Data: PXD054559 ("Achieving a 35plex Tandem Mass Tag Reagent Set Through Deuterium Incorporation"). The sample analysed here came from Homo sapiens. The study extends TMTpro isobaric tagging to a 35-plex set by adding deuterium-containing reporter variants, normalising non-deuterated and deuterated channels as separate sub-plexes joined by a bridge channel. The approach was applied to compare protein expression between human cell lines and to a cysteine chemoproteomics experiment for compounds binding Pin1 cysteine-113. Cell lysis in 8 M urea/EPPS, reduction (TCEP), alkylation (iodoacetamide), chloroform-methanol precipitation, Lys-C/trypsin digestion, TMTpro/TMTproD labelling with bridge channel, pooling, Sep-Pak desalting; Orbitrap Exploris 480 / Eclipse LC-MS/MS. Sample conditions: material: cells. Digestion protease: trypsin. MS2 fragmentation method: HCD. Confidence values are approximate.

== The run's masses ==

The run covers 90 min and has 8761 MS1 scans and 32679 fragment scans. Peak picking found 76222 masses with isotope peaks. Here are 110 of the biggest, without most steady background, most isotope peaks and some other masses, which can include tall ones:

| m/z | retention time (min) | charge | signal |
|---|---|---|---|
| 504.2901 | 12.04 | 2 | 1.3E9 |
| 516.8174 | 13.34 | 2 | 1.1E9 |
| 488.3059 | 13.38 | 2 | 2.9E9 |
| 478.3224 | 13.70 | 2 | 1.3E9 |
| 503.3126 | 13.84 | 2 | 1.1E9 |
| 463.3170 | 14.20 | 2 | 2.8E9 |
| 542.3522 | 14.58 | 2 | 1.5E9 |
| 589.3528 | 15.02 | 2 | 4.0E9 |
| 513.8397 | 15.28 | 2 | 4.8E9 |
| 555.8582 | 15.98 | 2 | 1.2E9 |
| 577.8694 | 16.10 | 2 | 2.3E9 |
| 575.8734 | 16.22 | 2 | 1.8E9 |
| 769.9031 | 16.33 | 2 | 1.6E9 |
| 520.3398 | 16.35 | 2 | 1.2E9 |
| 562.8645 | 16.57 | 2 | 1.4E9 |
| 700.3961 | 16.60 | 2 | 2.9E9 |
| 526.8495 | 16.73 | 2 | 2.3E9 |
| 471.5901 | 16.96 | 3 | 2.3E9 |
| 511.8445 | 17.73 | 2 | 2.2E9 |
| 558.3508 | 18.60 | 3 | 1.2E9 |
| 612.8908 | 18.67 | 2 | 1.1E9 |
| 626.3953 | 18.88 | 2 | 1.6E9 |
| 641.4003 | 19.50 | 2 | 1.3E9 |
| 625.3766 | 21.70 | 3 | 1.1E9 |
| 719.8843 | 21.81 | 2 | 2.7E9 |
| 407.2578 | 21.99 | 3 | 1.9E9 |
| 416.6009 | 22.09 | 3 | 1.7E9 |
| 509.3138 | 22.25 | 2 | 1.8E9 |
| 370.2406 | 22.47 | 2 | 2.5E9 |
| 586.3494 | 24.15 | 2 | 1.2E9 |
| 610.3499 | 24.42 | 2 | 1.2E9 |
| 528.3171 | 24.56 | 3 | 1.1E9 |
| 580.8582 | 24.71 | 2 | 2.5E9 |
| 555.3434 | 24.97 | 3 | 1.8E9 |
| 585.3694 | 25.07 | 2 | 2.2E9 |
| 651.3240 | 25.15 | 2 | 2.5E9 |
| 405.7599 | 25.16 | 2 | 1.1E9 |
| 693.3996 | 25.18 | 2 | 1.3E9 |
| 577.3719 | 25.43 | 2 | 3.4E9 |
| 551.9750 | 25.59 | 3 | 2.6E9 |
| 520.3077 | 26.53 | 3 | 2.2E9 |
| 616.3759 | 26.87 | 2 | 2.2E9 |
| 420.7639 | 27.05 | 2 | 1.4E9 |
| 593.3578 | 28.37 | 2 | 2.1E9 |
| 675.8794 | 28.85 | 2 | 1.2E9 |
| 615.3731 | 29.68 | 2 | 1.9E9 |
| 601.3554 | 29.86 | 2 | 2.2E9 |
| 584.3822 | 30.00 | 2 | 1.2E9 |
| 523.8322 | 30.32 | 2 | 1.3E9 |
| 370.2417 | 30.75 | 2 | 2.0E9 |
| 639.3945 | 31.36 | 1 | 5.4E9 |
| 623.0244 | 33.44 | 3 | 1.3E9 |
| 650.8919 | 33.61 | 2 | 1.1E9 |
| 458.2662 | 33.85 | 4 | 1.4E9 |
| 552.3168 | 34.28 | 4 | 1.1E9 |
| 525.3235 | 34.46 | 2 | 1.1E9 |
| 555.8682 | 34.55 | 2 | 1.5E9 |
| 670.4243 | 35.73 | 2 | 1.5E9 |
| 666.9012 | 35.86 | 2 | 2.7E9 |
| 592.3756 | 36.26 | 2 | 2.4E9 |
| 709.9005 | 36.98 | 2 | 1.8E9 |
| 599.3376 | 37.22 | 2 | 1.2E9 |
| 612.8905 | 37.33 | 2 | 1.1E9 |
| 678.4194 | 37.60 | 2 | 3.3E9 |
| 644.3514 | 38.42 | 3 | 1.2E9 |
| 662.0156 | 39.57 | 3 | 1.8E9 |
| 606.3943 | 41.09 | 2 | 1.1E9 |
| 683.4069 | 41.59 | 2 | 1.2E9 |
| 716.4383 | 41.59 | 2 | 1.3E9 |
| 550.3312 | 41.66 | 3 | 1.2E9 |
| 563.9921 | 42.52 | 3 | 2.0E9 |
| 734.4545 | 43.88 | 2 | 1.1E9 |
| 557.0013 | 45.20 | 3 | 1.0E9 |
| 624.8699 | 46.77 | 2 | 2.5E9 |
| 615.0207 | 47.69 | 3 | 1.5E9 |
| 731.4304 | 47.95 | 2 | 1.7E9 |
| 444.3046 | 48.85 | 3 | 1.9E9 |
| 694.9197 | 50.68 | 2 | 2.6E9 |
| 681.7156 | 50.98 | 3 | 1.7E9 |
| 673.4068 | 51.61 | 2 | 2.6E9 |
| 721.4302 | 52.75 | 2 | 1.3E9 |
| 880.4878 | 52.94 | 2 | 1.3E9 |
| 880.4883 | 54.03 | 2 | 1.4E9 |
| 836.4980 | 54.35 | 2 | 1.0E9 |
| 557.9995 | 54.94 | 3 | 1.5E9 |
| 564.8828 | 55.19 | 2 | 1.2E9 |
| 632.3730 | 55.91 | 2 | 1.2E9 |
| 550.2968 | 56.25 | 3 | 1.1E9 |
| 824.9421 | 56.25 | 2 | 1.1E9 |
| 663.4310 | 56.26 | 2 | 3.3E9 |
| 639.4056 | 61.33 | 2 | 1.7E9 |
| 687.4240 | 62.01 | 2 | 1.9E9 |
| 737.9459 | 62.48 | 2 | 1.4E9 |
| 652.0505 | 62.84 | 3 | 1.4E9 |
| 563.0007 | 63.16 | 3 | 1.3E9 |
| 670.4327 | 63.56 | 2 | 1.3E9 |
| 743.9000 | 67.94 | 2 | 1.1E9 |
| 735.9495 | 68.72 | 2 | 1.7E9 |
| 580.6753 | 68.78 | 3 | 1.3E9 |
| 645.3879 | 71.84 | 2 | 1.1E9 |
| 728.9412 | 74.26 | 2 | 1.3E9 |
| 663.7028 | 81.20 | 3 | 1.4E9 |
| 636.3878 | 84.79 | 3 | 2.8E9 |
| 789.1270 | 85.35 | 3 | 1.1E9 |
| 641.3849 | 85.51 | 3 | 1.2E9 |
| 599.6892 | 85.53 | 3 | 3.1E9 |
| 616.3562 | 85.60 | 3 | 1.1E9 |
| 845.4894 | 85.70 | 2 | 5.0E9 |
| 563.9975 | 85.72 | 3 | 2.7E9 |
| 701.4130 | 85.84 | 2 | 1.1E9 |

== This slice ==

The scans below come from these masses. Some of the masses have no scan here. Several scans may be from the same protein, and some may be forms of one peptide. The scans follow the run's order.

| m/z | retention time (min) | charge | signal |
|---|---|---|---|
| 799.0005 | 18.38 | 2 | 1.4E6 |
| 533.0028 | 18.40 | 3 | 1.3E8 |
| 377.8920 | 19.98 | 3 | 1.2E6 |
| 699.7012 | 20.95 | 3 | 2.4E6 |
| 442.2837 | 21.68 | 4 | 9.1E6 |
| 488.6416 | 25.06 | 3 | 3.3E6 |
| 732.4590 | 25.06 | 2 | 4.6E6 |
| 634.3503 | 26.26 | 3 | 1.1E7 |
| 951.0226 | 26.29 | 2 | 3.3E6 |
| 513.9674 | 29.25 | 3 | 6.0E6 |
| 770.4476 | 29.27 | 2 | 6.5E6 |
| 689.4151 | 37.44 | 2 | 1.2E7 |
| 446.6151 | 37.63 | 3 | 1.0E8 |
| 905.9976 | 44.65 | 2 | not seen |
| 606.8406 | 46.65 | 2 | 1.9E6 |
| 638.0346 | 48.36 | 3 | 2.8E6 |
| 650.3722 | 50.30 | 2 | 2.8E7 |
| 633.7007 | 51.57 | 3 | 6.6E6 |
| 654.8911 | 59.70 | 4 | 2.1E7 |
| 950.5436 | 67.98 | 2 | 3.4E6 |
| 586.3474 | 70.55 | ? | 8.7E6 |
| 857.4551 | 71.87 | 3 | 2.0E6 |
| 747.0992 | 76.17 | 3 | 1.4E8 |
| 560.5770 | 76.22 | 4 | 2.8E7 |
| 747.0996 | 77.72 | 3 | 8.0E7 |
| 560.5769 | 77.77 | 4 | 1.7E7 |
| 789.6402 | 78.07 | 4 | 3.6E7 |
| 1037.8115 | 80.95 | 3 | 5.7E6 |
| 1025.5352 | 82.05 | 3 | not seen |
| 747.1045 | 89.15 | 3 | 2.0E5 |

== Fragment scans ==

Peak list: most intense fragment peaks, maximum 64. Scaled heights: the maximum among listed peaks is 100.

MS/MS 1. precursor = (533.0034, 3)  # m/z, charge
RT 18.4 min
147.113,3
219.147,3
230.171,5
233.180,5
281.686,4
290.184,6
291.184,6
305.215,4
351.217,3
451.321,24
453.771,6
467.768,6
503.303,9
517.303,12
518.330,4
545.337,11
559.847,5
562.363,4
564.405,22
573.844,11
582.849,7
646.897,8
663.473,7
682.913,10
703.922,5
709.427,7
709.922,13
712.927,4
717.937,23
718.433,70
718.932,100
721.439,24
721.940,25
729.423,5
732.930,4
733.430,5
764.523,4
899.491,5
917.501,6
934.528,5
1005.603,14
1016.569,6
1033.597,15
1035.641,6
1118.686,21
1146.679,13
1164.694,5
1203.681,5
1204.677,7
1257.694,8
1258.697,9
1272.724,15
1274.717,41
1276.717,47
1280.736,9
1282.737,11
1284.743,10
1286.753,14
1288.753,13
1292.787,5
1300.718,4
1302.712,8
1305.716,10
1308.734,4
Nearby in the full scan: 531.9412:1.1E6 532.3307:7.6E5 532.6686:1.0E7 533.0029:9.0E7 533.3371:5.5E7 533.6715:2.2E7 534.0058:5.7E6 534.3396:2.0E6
Fragment matches: y1 (451.321); y2 (564.405); y3 (663.473); y4 (764.523); y7 (1035.641); b2 (562.363); b2²⁺ (281.686); b6 (934.528); b6²⁺ (467.768); b7 (1033.597); b7²⁺ (517.303); b8 (1146.679); b8²⁺ (573.844); b2-NH3 (545.337); b4-NH3 (729.423); b6-NH3 (917.501); b7-NH3 (1016.569); a7 (1005.603); a8 (1118.686); whole tag (305.215)
Rank 1: [+304.2071]-TRPSSTVIK[+304.2071]
Certainty: confident
Protein: Heterochromatin protein 1-binding protein 3 (HP1BP3, Q5SSJ5)

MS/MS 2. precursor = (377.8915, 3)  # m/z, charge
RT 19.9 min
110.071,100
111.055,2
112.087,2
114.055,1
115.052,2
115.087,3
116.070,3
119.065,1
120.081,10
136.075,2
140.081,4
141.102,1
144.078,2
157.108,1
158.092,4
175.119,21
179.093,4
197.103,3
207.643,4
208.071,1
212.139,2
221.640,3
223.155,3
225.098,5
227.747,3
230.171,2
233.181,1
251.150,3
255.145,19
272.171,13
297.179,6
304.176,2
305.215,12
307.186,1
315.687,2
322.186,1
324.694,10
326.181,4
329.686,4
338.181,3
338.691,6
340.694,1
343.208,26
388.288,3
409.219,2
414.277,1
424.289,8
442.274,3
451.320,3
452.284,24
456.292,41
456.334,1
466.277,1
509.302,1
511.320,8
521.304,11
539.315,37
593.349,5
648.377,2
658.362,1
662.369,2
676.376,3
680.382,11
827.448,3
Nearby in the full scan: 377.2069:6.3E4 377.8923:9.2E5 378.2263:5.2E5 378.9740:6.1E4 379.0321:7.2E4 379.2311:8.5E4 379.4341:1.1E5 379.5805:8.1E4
Fragment matches: y1 (175.119); y2 (272.171); y3 (343.208); y4 (456.292); y5 (593.349); y5²⁺ (297.179); y6 (680.382); y6²⁺ (340.694); b1 (452.284); b2 (539.315); b3 (676.376); b3²⁺ (338.691); y1-H2O (157.108); y1-NH3 (158.092); y2-NH3 (255.145); y3-NH3 (326.181); y6-H2O (662.369); b2-H2O (521.304); b3-H2O (658.362); b3-H2O²⁺ (329.686); a1 (424.289); a2 (511.320); a3 (648.377); int SH-CO (197.103); int HL-CO (223.155); int SH (225.098); int HL (251.150); int HLA (322.186); int SHL (338.181); int SHLA (409.219); imm(H) (110.071); imm(R-NH3) (112.087); imm(F) (120.081); whole tag (305.215)
Rank 1: [+304.2071]-FSHLAPR
Certainty: confident
Protein: Histone acetyltransferase KAT2A (KAT2A, Q92830)

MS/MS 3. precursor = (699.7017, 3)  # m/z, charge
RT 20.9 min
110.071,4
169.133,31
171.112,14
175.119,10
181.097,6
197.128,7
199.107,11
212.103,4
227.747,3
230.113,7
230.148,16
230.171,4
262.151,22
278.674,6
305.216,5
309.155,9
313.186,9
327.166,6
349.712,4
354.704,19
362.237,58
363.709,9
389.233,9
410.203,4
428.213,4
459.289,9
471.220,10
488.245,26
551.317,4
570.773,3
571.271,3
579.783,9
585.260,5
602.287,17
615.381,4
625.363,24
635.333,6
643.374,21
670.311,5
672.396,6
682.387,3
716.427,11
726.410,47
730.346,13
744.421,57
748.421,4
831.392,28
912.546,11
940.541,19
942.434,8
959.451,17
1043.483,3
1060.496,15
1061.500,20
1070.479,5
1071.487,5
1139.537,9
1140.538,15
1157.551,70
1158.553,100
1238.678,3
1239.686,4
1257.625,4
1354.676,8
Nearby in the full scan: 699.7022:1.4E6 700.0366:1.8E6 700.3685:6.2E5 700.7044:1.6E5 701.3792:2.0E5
Fragment matches: y1 (175.119); y2 (262.151); y4 (488.245); y5 (602.287); y6 (730.346); y7 (831.392); y8 (959.451); y9 (1060.496); y10 (1157.551); b1 (362.237); b2 (459.289); b4 (643.374); b5 (744.421); b7 (940.541); y4-NH3 (471.220); y5-NH3 (585.260); y8-NH3 (942.434); y9-NH3 (1043.483); y10-H2O (1139.537); b4-H2O (625.363); b5-H2O (726.410); a4 (615.381); a5 (716.427); a7 (912.546); int PV-CO (169.133); int TP-CO (171.112); int TP-H2O (181.097); int PV (197.128); int TP (199.107); int NP (212.103); int TQ (230.113); int PTQ-H2O (309.155); int PTQ (327.166); int PTQT (428.213); int PTQTQN (670.311); whole tag (305.216); y9 isotope (1061.500); y10 isotope (1158.553)
Rank 1: [+304.2071]-GPPSTPVPTQTQNPESR
Certainty: confident
Protein: Protein cordon-bleu (COBL, O75128)

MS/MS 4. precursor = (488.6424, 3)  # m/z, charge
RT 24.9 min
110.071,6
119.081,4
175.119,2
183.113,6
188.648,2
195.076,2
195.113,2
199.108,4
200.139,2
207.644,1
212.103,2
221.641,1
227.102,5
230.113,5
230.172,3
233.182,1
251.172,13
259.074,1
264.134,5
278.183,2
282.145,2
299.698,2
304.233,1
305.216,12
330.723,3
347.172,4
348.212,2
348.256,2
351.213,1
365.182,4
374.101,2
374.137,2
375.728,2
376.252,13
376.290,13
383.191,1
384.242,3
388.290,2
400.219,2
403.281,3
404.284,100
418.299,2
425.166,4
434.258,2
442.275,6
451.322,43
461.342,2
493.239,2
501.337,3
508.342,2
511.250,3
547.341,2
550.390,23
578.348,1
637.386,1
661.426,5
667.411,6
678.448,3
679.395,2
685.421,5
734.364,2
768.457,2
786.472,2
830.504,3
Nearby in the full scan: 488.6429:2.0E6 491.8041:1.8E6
Fragment matches: y1 (451.322); y2 (550.390); y3 (678.448); b1 (404.284); b2 (501.337); b4 (685.421); b5 (786.472); y3-NH3 (661.426); b4-H2O (667.411); b5-H2O (768.457); a1 (376.290); int PP (195.113); int TQ-H2O (212.103); int TQ (230.113); int PPS-H2O (264.134); int PPS (282.145); int PPST (383.191); int PPSTQ (511.250); whole tag (305.216)
Rank 1: [+304.2071]-VPPSTQVK[+304.2071]
Certainty: confident
Protein: Craniofacial development protein 1 (CFDP1, Q9UEE9)

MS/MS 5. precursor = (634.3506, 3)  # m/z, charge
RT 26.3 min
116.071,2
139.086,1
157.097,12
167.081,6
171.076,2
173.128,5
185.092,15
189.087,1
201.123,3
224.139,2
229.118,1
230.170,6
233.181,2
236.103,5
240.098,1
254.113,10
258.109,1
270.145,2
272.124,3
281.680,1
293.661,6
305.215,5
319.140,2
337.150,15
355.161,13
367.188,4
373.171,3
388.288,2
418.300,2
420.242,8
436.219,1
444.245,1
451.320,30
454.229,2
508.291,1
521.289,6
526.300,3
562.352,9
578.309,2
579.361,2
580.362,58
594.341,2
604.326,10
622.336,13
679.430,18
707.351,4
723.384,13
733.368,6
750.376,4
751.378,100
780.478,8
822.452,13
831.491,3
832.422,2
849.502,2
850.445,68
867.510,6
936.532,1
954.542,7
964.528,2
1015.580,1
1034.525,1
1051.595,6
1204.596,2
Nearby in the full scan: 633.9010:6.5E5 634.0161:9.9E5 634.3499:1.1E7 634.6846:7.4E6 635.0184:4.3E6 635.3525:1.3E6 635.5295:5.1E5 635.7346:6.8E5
Fragment matches: y1 (451.320); y2 (580.362); y3 (679.430); y4 (780.478); y5 (867.510); y6 (954.542); y7 (1051.595); y7²⁺ (526.300); b1 (420.242); b2 (521.289); b3 (622.336); b4 (751.378); b5 (850.445); b7 (1034.525); y2-H2O (562.352); y2-H2O²⁺ (281.680); y5-H2O (849.502); y6-H2O (936.532); b3-H2O (604.326); b4-H2O (733.368); b9-H2O (1204.596); a3 (594.341); a4 (723.384); a5 (822.452); int PS-CO (157.097); int PS-H2O (167.081); int ST-H2O (171.076); int TV-CO (173.128); int PS (185.092); int ST (189.087); int TV (201.123); int EV (229.118); int PSS-H2O (254.113); int PSS (272.124); int PSST (373.171); whole tag (305.215)
Rank 1: [+304.2071]-DTTEVPSSTVEK[+304.2071]
Certainty: confident
Protein: Transcription intermediary factor 1-alpha (TRIM24, O15164)

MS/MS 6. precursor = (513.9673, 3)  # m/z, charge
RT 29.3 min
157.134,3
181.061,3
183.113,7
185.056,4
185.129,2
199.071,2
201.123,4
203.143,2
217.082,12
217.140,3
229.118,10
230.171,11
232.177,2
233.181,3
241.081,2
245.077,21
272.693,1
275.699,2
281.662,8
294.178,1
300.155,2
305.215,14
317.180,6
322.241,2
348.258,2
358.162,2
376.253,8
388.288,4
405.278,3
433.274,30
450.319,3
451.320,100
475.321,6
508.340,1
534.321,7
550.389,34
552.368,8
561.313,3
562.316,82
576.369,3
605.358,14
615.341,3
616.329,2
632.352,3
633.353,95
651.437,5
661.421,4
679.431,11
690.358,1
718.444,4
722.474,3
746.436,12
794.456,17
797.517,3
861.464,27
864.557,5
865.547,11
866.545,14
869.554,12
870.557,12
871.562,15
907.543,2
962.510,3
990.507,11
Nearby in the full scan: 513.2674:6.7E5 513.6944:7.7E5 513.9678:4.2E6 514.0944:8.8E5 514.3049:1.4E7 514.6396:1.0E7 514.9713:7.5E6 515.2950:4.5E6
Fragment matches: y1 (451.320); y2 (550.389); y2²⁺ (275.699); y3 (679.431); y4 (794.456); y5 (907.543); b1 (433.274); b2 (562.316); b3 (633.353); b4 (746.436); b5 (861.464); b6 (990.507); y3-H2O (661.421); b3-H2O (615.341); b3-NH3 (616.329); a1 (405.278); a2 (534.321); a3 (605.358); a4 (718.444); a6 (962.510); int AI-CO (157.134); int AI (185.129); int ID-CO (201.123); int DE-CO (217.082); int ID (229.118); int DE (245.077); int AID (300.155); int IDE (358.162); whole tag (305.215)
Rank 1: [+304.2071]-QEAIDEVK[+304.2071]
Certainty: confident
Protein: Rab GTPase-binding effector protein 1 (RABEP1, Q15276)

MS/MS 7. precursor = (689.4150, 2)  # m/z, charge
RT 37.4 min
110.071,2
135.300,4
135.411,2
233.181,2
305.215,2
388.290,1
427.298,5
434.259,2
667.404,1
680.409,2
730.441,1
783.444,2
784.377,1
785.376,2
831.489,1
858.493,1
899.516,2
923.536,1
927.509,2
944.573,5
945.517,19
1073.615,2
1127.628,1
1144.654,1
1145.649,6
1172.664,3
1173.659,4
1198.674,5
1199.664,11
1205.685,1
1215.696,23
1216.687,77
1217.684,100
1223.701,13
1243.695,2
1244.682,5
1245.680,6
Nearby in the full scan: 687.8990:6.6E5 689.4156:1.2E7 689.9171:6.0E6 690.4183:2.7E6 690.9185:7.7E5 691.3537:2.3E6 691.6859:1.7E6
Fragment matches: no ion series assigned
Rank 1: unidentified

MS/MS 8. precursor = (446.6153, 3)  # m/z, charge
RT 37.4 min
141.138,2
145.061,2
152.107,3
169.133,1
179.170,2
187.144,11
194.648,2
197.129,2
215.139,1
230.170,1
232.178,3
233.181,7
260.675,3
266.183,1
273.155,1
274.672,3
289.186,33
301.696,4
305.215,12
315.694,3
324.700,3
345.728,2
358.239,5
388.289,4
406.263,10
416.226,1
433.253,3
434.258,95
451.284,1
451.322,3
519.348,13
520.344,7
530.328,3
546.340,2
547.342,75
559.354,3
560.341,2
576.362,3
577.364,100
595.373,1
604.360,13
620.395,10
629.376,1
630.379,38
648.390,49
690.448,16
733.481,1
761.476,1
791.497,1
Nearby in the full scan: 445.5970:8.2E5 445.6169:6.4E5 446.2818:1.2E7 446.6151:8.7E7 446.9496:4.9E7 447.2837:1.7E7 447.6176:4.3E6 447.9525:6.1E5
Fragment matches: y1 (451.322); y2 (520.344); y2²⁺ (260.675); y3 (577.364); y3²⁺ (289.186); y4 (690.448); y4²⁺ (345.728); y5 (791.497); b1 (434.258); b2 (547.342); b3 (648.390); b4 (761.476); y3-H2O (559.354); y3-NH3 (560.341); b3-H2O (630.379); a1 (406.263); a2 (519.348); a3 (620.395); a4 (733.481); int LT-CO (187.144); int LT-H2O (197.129); int LT (215.139); whole tag (305.215)
Rank 1: [+304.2071]-ELTIGS[-18.0106]K[+304.2071]
Certainty: likely
Next best: [+304.2071]-ELTLGS[-18.0106]K[+304.2071] - unlikely
These differ only by I and L, which have the same mass.
Protein: Protein S100-A6 (S100A6, P06703) (or a close relative)

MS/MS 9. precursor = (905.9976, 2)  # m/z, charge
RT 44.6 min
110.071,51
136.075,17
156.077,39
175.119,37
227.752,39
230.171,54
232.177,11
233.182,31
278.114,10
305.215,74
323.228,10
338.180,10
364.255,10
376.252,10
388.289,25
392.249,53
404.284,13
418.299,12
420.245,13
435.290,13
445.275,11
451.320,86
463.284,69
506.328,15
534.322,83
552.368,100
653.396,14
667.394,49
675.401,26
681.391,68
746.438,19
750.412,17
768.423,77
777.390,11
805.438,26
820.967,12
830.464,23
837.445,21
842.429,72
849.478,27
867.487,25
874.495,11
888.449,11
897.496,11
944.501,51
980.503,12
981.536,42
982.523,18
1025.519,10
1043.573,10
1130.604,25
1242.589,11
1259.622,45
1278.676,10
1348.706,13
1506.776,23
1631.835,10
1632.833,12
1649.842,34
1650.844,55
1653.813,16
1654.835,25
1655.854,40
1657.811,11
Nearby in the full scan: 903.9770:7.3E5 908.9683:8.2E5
Fragment matches: y1 (451.320); y2 (552.368); y3 (667.394); y4 (830.464); y5 (944.501); y6 (1043.573); y7 (1130.604); y9 (1348.706); b1 (392.249); b2 (463.284); b3 (534.322); b4 (681.391); b5 (768.423); b6 (867.487); b7 (981.536); b9 (1259.622); b2-H2O (445.275); b5-H2O (750.412); b6-H2O (849.478); b9-NH3 (1242.589); a1 (364.255); a2 (435.290); a3 (506.328); a4 (653.396); int NY (278.114); imm(Y) (136.075); whole tag (305.215)
Rank 1: [+304.2071]-SAAFSVNYDTK[+304.2071]
Certainty: confident
Protein: Lysosome-associated membrane glycoprotein 1 (LAMP1, P11279)

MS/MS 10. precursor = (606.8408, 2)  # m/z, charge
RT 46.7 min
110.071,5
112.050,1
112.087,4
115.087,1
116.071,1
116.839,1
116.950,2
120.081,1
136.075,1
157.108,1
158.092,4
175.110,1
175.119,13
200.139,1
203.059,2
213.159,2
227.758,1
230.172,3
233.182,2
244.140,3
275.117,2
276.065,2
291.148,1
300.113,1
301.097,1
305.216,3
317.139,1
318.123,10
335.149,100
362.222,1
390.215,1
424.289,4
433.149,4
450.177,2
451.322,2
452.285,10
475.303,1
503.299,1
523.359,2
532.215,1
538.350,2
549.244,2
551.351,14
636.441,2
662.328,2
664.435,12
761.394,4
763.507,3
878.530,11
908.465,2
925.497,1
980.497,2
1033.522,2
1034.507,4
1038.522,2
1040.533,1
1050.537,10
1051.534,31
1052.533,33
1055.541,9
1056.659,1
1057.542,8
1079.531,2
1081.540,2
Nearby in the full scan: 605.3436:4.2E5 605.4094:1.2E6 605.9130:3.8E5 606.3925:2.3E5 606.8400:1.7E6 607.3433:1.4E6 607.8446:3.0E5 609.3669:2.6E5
Fragment matches: y1 (175.119); y2 (335.149); y3 (450.177); y4 (549.244); y5 (662.328); y6 (761.394); b1 (452.285); b2 (551.351); b3 (664.435); b4 (763.507); b5 (878.530); y1-H2O (157.108); y1-NH3 (158.092); y2-H2O (317.139); y2-NH3 (318.123); y3-NH3 (433.149); y4-NH3 (532.215); a1 (424.289); a2 (523.359); a3 (636.441); int VI (213.159); int DC[+57.0215] (276.065); imm(R-NH3) (112.087); imm(F) (120.081); whole tag (305.216)
Rank 1: [+304.2071]-FVIVDC[+57.0215]R
Certainty: confident
Protein: M-phase inducer phosphatase 2 (CDC25B, P30305)

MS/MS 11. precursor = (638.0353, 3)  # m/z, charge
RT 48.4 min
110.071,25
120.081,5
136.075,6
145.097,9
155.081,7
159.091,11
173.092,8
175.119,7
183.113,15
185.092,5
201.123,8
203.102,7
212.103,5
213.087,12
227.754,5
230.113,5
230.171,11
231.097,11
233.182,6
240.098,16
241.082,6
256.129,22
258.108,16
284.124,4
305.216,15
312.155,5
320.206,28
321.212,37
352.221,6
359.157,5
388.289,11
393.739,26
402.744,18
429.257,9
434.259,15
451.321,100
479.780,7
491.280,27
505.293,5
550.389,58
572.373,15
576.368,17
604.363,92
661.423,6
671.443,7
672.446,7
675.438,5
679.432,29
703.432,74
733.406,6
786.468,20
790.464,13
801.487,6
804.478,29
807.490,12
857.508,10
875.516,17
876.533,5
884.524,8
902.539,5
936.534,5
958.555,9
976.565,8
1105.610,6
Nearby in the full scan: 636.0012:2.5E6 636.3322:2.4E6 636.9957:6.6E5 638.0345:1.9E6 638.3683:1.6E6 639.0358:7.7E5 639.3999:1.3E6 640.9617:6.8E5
Fragment matches: y1 (451.321); y2 (550.389); y3 (679.432); y4 (807.490); y5 (936.534); b1 (434.259); b2 (491.280); b3 (604.363); b4 (703.432); b5 (804.478); b6 (875.516); b7 (976.565); b8 (1105.610); y3-H2O (661.423); y4-NH3 (790.464); b5-H2O (786.468); b6-H2O (857.508); b7-H2O (958.555); a3 (576.368); a4 (675.438); int TA-CO (145.097); int TA-H2O (155.081); int TA (173.092); int VT-H2O (183.113); int VT (201.123); int TE-CO (203.102); int TE-H2O (213.087); int EQ-CO (230.113); int TE (231.097); int EQ-H2O (240.098); int EQ (258.108); int TEQ (359.157); whole tag (305.216)
Rank 1: [+304.2071]-EGIVTATEQEVK[+304.2071]
Certainty: confident
Protein: Heat shock protein 75 kDa, mitochondrial (TRAP1, Q12931)

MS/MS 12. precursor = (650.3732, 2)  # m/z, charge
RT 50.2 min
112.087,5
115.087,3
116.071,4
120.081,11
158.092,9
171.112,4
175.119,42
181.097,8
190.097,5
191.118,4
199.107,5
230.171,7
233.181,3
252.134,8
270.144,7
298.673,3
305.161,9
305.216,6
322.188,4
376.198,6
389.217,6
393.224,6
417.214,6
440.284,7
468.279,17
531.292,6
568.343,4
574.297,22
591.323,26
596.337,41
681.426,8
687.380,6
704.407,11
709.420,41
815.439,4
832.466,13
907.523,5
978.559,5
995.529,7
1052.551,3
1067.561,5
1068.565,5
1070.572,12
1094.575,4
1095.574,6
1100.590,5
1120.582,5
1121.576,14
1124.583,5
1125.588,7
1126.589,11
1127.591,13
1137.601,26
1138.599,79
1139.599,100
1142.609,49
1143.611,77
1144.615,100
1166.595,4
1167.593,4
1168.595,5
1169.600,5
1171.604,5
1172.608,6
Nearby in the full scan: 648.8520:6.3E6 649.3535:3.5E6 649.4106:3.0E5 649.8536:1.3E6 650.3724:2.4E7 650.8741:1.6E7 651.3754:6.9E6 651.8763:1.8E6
Fragment matches: y1 (175.119); y2 (322.188); y3 (393.224); y5 (591.323); y6 (704.407); y7 (832.466); b1 (468.279); b2 (596.337); b3 (709.420); b5 (907.523); b6 (978.559); y1-NH3 (158.092); y2-NH3 (305.161); y3-NH3 (376.198); y5-NH3 (574.297); y6-NH3 (687.380); y7-NH3 (815.439); a1 (440.284); a2 (568.343); a3 (681.426); int PTA-H2O (252.134); int PTA (270.144); int PTAF (417.214); imm(R-NH3) (112.087); imm(F) (120.081); whole tag (305.216)
Rank 1: [+304.2071]-YQLPTAFR
Certainty: confident
Protein: Xaa-Arg dipeptidase (PM20D2, Q8IYS1)

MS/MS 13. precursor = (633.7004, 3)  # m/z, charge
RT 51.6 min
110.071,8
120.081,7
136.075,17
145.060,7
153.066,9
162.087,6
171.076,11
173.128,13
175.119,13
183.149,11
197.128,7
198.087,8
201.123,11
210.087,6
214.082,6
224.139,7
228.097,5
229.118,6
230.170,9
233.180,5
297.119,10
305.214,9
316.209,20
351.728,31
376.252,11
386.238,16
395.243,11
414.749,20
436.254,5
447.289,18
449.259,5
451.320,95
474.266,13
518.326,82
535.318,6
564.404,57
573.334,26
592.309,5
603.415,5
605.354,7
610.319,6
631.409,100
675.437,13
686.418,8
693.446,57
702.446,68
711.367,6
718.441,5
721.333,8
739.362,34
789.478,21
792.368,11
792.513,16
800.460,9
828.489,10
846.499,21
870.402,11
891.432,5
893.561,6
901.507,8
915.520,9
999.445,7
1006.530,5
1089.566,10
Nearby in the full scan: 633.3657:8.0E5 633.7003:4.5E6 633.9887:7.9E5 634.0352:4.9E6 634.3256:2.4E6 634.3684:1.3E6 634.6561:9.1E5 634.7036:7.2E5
Fragment matches: y1 (451.320); y2 (564.404); y3 (693.446); y4 (792.513); y5 (893.561); b1 (376.252); b2 (447.289); b3 (518.326); b4 (631.409); b5 (702.446); b6 (789.478); b7 (846.499); b8 (1006.530); y3-H2O (675.437); b7-H2O (828.489); b9-H2O (1089.566); a4 (603.415); int SG (145.060); int TV-CO (173.128); int TV (201.123); int VE (229.118); whole tag (305.214)
Rank 1: [+304.2071]-AAALASGC[+57.0215]TVEIK[+304.2071]
Certainty: confident
Protein: Xaa-Arg dipeptidase (PM20D2, Q8IYS1)

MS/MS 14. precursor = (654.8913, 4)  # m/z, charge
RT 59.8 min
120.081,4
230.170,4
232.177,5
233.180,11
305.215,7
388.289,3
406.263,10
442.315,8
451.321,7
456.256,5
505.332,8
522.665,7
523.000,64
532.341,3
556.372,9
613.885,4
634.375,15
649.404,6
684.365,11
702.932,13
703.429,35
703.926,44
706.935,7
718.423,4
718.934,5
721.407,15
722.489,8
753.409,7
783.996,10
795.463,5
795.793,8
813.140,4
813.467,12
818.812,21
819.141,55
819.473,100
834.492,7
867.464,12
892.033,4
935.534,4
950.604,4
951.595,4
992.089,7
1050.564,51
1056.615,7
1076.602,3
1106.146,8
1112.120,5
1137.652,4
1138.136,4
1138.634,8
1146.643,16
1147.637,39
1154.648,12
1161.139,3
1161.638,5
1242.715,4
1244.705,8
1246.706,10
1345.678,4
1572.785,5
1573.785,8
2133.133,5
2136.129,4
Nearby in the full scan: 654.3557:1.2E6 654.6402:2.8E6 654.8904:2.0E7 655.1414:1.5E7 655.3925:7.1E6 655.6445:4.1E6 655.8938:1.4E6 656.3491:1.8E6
Fragment matches: y1 (451.321); y2²⁺ (442.315); y4²⁺ (556.372); y5²⁺ (613.885); y6²⁺ (649.404); y8²⁺ (783.996); y8³⁺ (523.000); y10²⁺ (892.033); y12²⁺ (992.089); y13²⁺ (1056.615); y14²⁺ (1106.146); b1 (406.263); b2 (505.332); b3 (634.375); b4 (721.407); b5 (834.492); b6 (935.534); b7 (1050.564); b11²⁺ (753.409); b13²⁺ (867.464); y7-NH3²⁺ (718.934); int DIRA (456.256); whole tag (305.215)
Rank 1: [+304.2071]-TVESITDIRADIDK[+304.2071]K[+304.2071]
Certainty: confident
Protein: Lysosome-associated membrane glycoprotein 1 (LAMP1, P11279)

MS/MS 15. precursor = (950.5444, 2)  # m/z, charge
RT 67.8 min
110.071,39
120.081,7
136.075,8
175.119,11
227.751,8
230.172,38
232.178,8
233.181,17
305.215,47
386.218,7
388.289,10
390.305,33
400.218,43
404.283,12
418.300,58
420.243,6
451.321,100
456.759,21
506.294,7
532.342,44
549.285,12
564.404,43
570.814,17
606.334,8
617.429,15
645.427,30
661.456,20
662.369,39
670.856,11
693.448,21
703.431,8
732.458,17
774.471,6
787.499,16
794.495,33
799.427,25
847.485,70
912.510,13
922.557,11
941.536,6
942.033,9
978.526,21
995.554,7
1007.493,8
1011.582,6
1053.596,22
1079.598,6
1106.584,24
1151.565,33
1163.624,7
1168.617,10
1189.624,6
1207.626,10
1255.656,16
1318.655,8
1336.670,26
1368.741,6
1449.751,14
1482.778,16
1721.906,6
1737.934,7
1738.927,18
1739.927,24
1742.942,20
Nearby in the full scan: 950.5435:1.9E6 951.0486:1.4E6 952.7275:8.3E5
Fragment matches: y1 (451.321); y2 (564.404); y3 (693.448); y4 (794.495); y5 (922.557); y6 (1053.596); y7 (1168.617); y8 (1255.656); y9 (1368.741); y10 (1482.778); b1 (418.300); b2 (532.342); b3 (645.427); b4 (732.458); b5 (847.485); b6 (978.526); b7 (1106.584); b8 (1207.626); b9 (1336.670); b10 (1449.751); b8-H2O (1189.624); b9-H2O (1318.655); a1 (390.305); a3 (617.429); p-H2O²⁺ (941.536); p-NH3²⁺ (942.033); whole tag (305.215)
Rank 1: [+304.2071]-INLSDMQTEIK[+304.2071]
Certainty: confident
Protein: Vesicle-trafficking protein SEC22a (SEC22A, Q96IW7)

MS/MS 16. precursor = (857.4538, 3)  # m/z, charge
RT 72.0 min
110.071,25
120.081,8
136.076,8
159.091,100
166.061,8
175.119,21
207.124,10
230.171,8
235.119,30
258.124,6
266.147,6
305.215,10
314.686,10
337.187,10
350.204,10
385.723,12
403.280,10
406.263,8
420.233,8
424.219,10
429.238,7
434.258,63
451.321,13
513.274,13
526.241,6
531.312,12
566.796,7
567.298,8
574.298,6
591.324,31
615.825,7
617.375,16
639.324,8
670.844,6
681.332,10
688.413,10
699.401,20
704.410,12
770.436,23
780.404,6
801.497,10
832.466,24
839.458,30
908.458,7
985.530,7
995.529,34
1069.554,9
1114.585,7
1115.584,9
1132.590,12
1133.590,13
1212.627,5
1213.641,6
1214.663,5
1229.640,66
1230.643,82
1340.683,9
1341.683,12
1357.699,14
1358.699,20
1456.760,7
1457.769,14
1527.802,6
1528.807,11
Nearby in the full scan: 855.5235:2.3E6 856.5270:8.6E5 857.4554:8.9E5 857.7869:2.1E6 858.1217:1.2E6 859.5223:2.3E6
Compared with scan 12, this peptide measures about 1270.61 Da heavier. The peaks in common include that scan's y1, y5, y6 and y7.
Fragment matches: y1 (175.119); y5 (591.324); y6 (704.410); y7 (832.466); y8 (995.529); y9 (1132.590); y9²⁺ (566.796); y10 (1229.640); y11 (1357.699); y12 (1456.760); y13 (1527.802); b1 (434.258); b2 (531.312); b4 (699.401); b5 (770.436); b8 (1114.585); b9 (1213.641); y5-NH3 (574.298); y11-NH3 (1340.683); y11-NH3²⁺ (670.844); b6-H2O (839.458); a1 (406.263); int PH-CO (207.124); int PH (235.119); int WA (258.124); int PPA (266.147); int PPAA (337.187); int PPAAS (424.219); int QPHY (526.241); int PHYQL (639.324); imm(H) (110.071); imm(F) (120.081); imm(Y) (136.076); imm(W) (159.091); whole tag (305.215); y9²⁺ isotope (567.298); b8 isotope (1115.584); y9 isotope (1133.590); y10 isotope (1230.643); y11-NH3 isotope (1341.683); y11 isotope (1358.699)
Rank 1: [+304.2071]-EPPAASWAVQPHYQLPTAFR
Certainty: confident
Protein: Xaa-Arg dipeptidase (PM20D2, Q8IYS1)

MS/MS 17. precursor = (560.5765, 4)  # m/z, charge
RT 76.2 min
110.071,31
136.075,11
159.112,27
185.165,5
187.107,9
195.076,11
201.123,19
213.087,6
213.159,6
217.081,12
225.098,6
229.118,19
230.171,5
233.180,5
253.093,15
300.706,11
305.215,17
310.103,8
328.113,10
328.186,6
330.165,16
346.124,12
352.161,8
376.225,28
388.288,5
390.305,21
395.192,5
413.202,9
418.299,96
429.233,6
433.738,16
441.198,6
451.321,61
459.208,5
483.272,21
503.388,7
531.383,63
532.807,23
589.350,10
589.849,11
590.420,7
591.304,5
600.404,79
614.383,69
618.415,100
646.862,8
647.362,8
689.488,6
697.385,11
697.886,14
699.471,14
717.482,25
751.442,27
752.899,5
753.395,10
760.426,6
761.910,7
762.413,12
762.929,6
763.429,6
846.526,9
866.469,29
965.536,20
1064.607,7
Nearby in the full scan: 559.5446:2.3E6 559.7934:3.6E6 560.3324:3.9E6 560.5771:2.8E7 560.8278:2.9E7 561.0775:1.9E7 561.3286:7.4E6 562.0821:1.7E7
Fragment matches: y1 (451.321); y2 (614.383); y3 (751.442); y3²⁺ (376.225); y4 (866.469); y4²⁺ (433.738); y5 (965.536); y5²⁺ (483.272); y6 (1064.607); y6²⁺ (532.807); y7²⁺ (589.350); y8²⁺ (646.862); y9²⁺ (697.385); y10²⁺ (761.910); b1 (418.299); b2 (531.383); b3 (618.415); b4 (717.482); b5 (846.526); y10-H2O²⁺ (752.899); y10-NH3²⁺ (753.395); b3-H2O (600.404); b4-H2O (699.471); a1 (390.305); a2 (503.388); a3 (590.420); a4 (689.488); int SV-CO (159.112); int IV-CO (185.165); int SV (187.107); int IS (201.123); int IV (213.159); int TD (217.081); int DH-CO (225.098); int VE (229.118); int DH (253.093); int ETD-H2O (328.113); int DIV (328.186); int VET (330.165); int ETD (346.124); int VDH (352.161); int ISVE (429.233); int ETDI (459.208); imm(H) (110.071); imm(Y) (136.075); whole tag (305.215); y7²⁺ isotope (589.849); y8²⁺ isotope (647.362); y9²⁺ isotope (697.886); y10²⁺ isotope (762.413)
Rank 1: [+304.2071]-LISVETDIVVDHYK[+304.2071]
Certainty: confident
Protein: Heat shock protein 75 kDa, mitochondrial (TRAP1, Q12931)

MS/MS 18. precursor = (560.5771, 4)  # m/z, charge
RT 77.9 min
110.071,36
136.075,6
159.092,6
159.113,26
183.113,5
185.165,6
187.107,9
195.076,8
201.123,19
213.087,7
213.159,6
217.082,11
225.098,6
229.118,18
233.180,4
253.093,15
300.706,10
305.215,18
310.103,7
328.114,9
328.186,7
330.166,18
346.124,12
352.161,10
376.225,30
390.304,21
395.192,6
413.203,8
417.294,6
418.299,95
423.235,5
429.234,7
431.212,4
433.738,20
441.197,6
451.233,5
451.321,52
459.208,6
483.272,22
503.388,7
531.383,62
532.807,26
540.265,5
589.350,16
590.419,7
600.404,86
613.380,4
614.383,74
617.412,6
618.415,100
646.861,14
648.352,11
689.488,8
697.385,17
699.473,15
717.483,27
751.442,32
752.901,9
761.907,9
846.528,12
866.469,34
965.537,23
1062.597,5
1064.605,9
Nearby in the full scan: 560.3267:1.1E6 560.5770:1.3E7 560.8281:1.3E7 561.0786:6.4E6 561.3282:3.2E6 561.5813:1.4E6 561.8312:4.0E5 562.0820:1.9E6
The same precursor as scan 17, but 2 min later. The peaks in common include that scan's y5, y5²⁺, y6, y6²⁺, y7²⁺, y8²⁺, y9²⁺ and y10²⁺.
Fragment matches: y1 (451.321); y2 (614.383); y3 (751.442); y3²⁺ (376.225); y4 (866.469); y4²⁺ (433.738); y5 (965.537); y5²⁺ (483.272); y6 (1064.605); y6²⁺ (532.807); y7²⁺ (589.350); y8²⁺ (646.861); y9²⁺ (697.385); y10²⁺ (761.907); b1 (418.299); b2 (531.383); b3 (618.415); b4 (717.483); b5 (846.528); b7 (1062.597); y10-H2O²⁺ (752.901); b3-H2O (600.404); b4-H2O (699.473); a1 (390.304); a2 (503.388); a3 (590.419); a4 (689.488); int SV-CO (159.113); int IS-H2O (183.113); int IV-CO (185.165); int SV (187.107); int IS (201.123); int IV (213.159); int TD (217.082); int DH-CO (225.098); int VE (229.118); int DH (253.093); int ETD-H2O (328.114); int DIV (328.186); int VET (330.166); int ETD (346.124); int VDH (352.161); int ISVE (429.234); int VVDH (451.233); int ETDI (459.208); imm(H) (110.071); imm(Y) (136.075); whole tag (305.215)
Rank 1: [+304.2071]-LISVETDIVVDHYK[+304.2071]
Certainty: confident
Protein: Heat shock protein 75 kDa, mitochondrial (TRAP1, Q12931)

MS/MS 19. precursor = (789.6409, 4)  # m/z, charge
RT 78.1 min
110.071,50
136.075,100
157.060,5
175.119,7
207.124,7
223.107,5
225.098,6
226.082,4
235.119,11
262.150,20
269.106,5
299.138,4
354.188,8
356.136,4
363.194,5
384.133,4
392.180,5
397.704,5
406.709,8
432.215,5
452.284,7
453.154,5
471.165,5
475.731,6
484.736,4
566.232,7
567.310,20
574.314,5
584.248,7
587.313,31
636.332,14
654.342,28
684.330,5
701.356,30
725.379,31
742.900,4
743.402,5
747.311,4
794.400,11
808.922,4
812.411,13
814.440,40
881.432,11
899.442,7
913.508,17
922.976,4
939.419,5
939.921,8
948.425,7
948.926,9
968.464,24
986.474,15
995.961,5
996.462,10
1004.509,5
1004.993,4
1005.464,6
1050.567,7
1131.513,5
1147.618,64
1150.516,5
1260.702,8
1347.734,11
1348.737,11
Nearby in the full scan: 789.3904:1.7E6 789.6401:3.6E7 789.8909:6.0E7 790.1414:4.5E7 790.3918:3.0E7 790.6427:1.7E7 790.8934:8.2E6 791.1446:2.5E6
Fragment matches: y1 (175.119); y2 (262.150); y5 (587.313); y6 (701.356); y7 (814.440); y8 (913.508); y9 (1050.567); y10 (1147.618); y10²⁺ (574.314); y11 (1260.702); y12 (1347.734); y13²⁺ (742.900); b1 (452.284); b2 (567.310); b3 (654.342); b4 (725.379); b5 (812.411); b6 (899.442); b7 (986.474); b14²⁺ (948.425); y6-NH3 (684.330); b3-H2O (636.332); b5-H2O (794.400); b6-H2O (881.432); b7-H2O (968.464); b14-H2O²⁺ (939.419); b15-H2O²⁺ (995.961); int PH-CO (207.124); int HS (225.098); int PH (235.119); int MH (269.106); int MHS (356.136); int DMH (384.133); int YLD (392.180); int DMHS (471.165); imm(H) (110.071); imm(Y) (136.075); y13²⁺ isotope (743.402); b14-H2O²⁺ isotope (939.921); b14²⁺ isotope (948.926); b15-H2O²⁺ isotope (996.462); y12 isotope (1348.737)
Rank 1: [+304.2071]-FDSASSSYYLDMHSLPHVINPVESR
Certainty: confident
Protein: GPI-anchor transamidase component PIGS (PIGS, Q96S52)

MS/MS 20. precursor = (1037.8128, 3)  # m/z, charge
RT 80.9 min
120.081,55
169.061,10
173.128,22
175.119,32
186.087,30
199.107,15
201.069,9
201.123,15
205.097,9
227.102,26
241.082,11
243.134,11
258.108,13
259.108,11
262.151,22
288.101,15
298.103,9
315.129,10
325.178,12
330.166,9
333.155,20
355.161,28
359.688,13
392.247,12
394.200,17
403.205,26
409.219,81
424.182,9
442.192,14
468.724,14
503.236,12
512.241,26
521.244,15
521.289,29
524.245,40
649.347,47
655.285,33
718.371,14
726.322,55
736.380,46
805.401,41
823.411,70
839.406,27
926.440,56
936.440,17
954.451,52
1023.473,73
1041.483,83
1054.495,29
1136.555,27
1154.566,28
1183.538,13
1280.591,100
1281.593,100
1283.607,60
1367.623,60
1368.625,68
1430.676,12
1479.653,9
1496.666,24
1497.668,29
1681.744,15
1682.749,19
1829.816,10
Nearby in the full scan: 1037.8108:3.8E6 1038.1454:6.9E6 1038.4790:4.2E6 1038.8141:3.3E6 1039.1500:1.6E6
Fragment matches: y1 (175.119); y2 (262.151); y3 (409.219); y4 (524.245); y5 (655.285); y6 (726.322); y7 (839.406); y8 (926.440); y9 (1054.495); y10 (1183.538); y11 (1280.591); y12 (1367.623); y13 (1496.666); y15 (1681.744); b1 (392.247); b2 (521.289); b3 (649.347); b4 (736.380); b5 (823.411); b6 (954.451); b7 (1041.483); b8 (1154.566); b9 (1283.607); b10 (1430.676); b4-H2O (718.371); b5-H2O (805.401); b6-H2O (936.440); b7-H2O (1023.473); b8-H2O (1136.555); int SI-CO (173.128); int GQ (186.087); int PE-CO (199.107); int SI (201.123); int FG (205.097); int PE (227.102); int IE (243.134); int EQ (258.108); int GQE (315.129); int SIE (330.166); int FGQ (333.155); int PEQ (355.161); int QESP (442.192); imm(F) (120.081); y11 isotope (1281.593); y12 isotope (1368.625); y13 isotope (1497.668); y15 isotope (1682.749)
Rank 1: [+304.2071]-SEQSSMSIEFGQESPEQSLAMDFSR
Certainty: confident
Protein: Microtubule-associated protein 1B (MAP1B, P46821)

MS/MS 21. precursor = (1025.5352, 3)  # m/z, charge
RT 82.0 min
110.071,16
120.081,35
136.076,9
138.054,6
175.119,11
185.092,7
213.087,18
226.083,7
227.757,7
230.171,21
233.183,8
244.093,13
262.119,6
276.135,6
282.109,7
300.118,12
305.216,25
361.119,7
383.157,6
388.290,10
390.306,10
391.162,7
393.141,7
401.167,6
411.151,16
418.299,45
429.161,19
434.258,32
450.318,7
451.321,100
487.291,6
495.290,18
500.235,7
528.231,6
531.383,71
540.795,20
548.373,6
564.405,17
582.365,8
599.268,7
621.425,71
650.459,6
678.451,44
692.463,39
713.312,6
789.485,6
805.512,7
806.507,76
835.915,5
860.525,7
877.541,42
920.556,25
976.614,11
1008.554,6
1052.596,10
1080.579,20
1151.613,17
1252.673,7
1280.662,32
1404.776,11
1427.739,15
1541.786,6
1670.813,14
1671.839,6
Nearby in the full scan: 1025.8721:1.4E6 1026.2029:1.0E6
Fragment matches: y1 (451.321); y2 (564.405); y3 (621.425); y4 (692.463); y6 (877.541); y7 (976.614); y11 (1404.776); b1 (418.299); b2 (531.383); b3 (678.451); b4 (806.507); b5 (920.556); b6 (1080.579); b7 (1151.613); b8 (1280.662); b9 (1427.739); b10 (1541.786); b11 (1670.813); y6-NH3 (860.525); b4-NH3 (789.485); a1 (390.306); a3 (650.459); a6 (1052.596); a8 (1252.673); int PD-CO (185.092); int PD (213.087); int NE-H2O (226.083); int NE (244.093); int FN (262.119); int FQ (276.135); int PDS-H2O (282.109); int PDS (300.118); int C[+57.0215]AE (361.119); int EFN (391.162); int EPDS (429.161); int PDSEV (528.231); int PDSEVA (599.268); imm(F) (120.081); whole tag (305.216)
Rank 1: [+304.2071]-LIFQNC[+57.0215]AEFNEPDSEVANAGIK[+304.2071]
Certainty: confident
Protein: Transcription intermediary factor 1-alpha (TRIM24, O15164)

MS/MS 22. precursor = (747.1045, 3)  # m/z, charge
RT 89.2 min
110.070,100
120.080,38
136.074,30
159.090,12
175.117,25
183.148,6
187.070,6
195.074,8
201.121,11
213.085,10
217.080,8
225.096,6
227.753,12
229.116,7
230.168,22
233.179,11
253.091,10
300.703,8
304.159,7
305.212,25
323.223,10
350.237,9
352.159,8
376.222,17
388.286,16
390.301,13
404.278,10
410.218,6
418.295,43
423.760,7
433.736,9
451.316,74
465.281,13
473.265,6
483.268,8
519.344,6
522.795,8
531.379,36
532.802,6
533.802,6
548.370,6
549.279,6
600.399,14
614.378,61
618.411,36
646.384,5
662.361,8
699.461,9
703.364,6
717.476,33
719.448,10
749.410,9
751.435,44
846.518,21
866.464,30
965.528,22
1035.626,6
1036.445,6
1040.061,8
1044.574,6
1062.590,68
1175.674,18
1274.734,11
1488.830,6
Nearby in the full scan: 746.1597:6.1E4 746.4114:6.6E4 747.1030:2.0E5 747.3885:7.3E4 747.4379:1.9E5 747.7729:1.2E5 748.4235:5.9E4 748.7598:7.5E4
Same neutral mass as scan 18, at another charge, but 11 min later. The peaks in common include scan 18's y2, y3, y3²⁺, y4, y4²⁺, y5, y5²⁺ and y6²⁺.
Fragment matches: y1 (451.316); y2 (614.378); y3 (751.435); y3²⁺ (376.222); y4 (866.464); y4²⁺ (433.736); y5 (965.528); y5²⁺ (483.268); y6²⁺ (532.802); b1 (418.295); b2 (531.379); b3 (618.411); b4 (717.476); b5 (846.518); b7 (1062.590); b8 (1175.674); b9 (1274.734); b11 (1488.830); b3-H2O (600.399); b4-H2O (699.461); b7-H2O (1044.574); a1 (390.301); int IS (201.121); int TD (217.080); int DH-CO (225.096); int VE (229.116); int DH (253.091); int VDH (352.159); imm(H) (110.070); imm(Y) (136.074); whole tag (305.212)
Rank 1: [+304.2071]-LISVETDIVVDHYK[+304.2071]
Certainty: probable
Protein: Heat shock protein 75 kDa, mitochondrial (TRAP1, Q12931)

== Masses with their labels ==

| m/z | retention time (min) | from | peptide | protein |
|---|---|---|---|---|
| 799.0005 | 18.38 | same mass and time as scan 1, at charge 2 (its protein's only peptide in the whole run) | [+304.2071]-TRPSSTVIK[+304.2071] | HP1BP3 (rests on one peptide) |
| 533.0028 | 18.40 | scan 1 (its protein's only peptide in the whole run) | [+304.2071]-TRPSSTVIK[+304.2071] | HP1BP3 (rests on one peptide) |
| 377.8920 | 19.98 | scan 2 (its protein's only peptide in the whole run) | [+304.2071]-FSHLAPR | KAT2A (rests on one peptide) |
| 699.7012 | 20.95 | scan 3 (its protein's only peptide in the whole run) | [+304.2071]-GPPSTPVPTQTQNPESR | COBL (rests on one peptide) |
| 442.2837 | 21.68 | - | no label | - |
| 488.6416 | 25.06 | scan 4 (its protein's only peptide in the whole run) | [+304.2071]-VPPSTQVK[+304.2071] | CFDP1 (rests on one peptide) |
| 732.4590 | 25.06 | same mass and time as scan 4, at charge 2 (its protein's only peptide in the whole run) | [+304.2071]-VPPSTQVK[+304.2071] | CFDP1 (rests on one peptide) |
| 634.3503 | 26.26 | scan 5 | [+304.2071]-DTTEVPSSTVEK[+304.2071] | TRIM24 |
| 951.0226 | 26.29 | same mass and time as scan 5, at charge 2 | [+304.2071]-DTTEVPSSTVEK[+304.2071] | TRIM24 |
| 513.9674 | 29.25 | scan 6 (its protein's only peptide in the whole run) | [+304.2071]-QEAIDEVK[+304.2071] | RABEP1 (rests on one peptide) |
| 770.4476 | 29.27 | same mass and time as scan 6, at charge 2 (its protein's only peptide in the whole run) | [+304.2071]-QEAIDEVK[+304.2071] | RABEP1 (rests on one peptide) |
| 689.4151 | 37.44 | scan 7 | no label | - |
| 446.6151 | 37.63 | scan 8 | [+304.2071]-ELTIGS[-18.0106]K[+304.2071] (I or L uncertain) | S100A6 (or a close relative) |
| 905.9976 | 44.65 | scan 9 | [+304.2071]-SAAFSVNYDTK[+304.2071] | LAMP1 |
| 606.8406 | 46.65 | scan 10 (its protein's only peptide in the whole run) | [+304.2071]-FVIVDC[+57.0215]R | CDC25B (rests on one peptide) |
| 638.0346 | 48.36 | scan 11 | [+304.2071]-EGIVTATEQEVK[+304.2071] | TRAP1 |
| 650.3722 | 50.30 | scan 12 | [+304.2071]-YQLPTAFR | PM20D2 |
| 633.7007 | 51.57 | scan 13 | [+304.2071]-AAALASGC[+57.0215]TVEIK[+304.2071] | PM20D2 |
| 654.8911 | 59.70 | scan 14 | [+304.2071]-TVESITDIRADIDK[+304.2071]K[+304.2071] | LAMP1 |
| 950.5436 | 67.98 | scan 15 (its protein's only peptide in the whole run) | [+304.2071]-INLSDMQTEIK[+304.2071] | SEC22A (rests on one peptide) |
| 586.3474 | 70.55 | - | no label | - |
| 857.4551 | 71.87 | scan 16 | [+304.2071]-EPPAASWAVQPHYQLPTAFR | PM20D2 |
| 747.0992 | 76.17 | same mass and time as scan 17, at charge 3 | [+304.2071]-LISVETDIVVDHYK[+304.2071] | TRAP1 |
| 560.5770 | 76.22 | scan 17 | [+304.2071]-LISVETDIVVDHYK[+304.2071] | TRAP1 |
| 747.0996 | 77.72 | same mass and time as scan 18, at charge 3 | [+304.2071]-LISVETDIVVDHYK[+304.2071] | TRAP1 |
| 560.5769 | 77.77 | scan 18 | [+304.2071]-LISVETDIVVDHYK[+304.2071] | TRAP1 |
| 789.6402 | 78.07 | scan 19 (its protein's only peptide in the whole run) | [+304.2071]-FDSASSSYYLDMHSLPHVINPVESR | PIGS (rests on one peptide) |
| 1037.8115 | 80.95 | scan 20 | [+304.2071]-SEQSSMSIEFGQESPEQSLAMDFSR | MAP1B |
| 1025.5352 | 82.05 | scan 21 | [+304.2071]-LIFQNC[+57.0215]AEFNEPDSEVANAGIK[+304.2071] | TRIM24 |
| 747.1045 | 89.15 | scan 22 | [+304.2071]-LISVETDIVVDHYK[+304.2071] | TRAP1 |

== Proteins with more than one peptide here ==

- Scans 5 and 21: 2 peptides of Transcription intermediary factor 1-alpha (TRIM24, O15164). These scans cover residues 147-158 and 971-992 of its 1050 residues.
- Scans 9 and 14: 2 peptides of Lysosome-associated membrane glycoprotein 1 (LAMP1, P11279). These scans cover residues 47-57 and 138-152 of its 417 residues.
- Scans 11, 17, 18 and 22: 2 peptides of Heat shock protein 75 kDa, mitochondrial (TRAP1, Q12931). These scans cover residues 450-461 and 547-560 of its 704 residues.
- Scans 12, 13 and 16: 3 peptides of Xaa-Arg dipeptidase (PM20D2, Q8IYS1). These scans cover residues 69-88 and 296-308 of its 436 residues.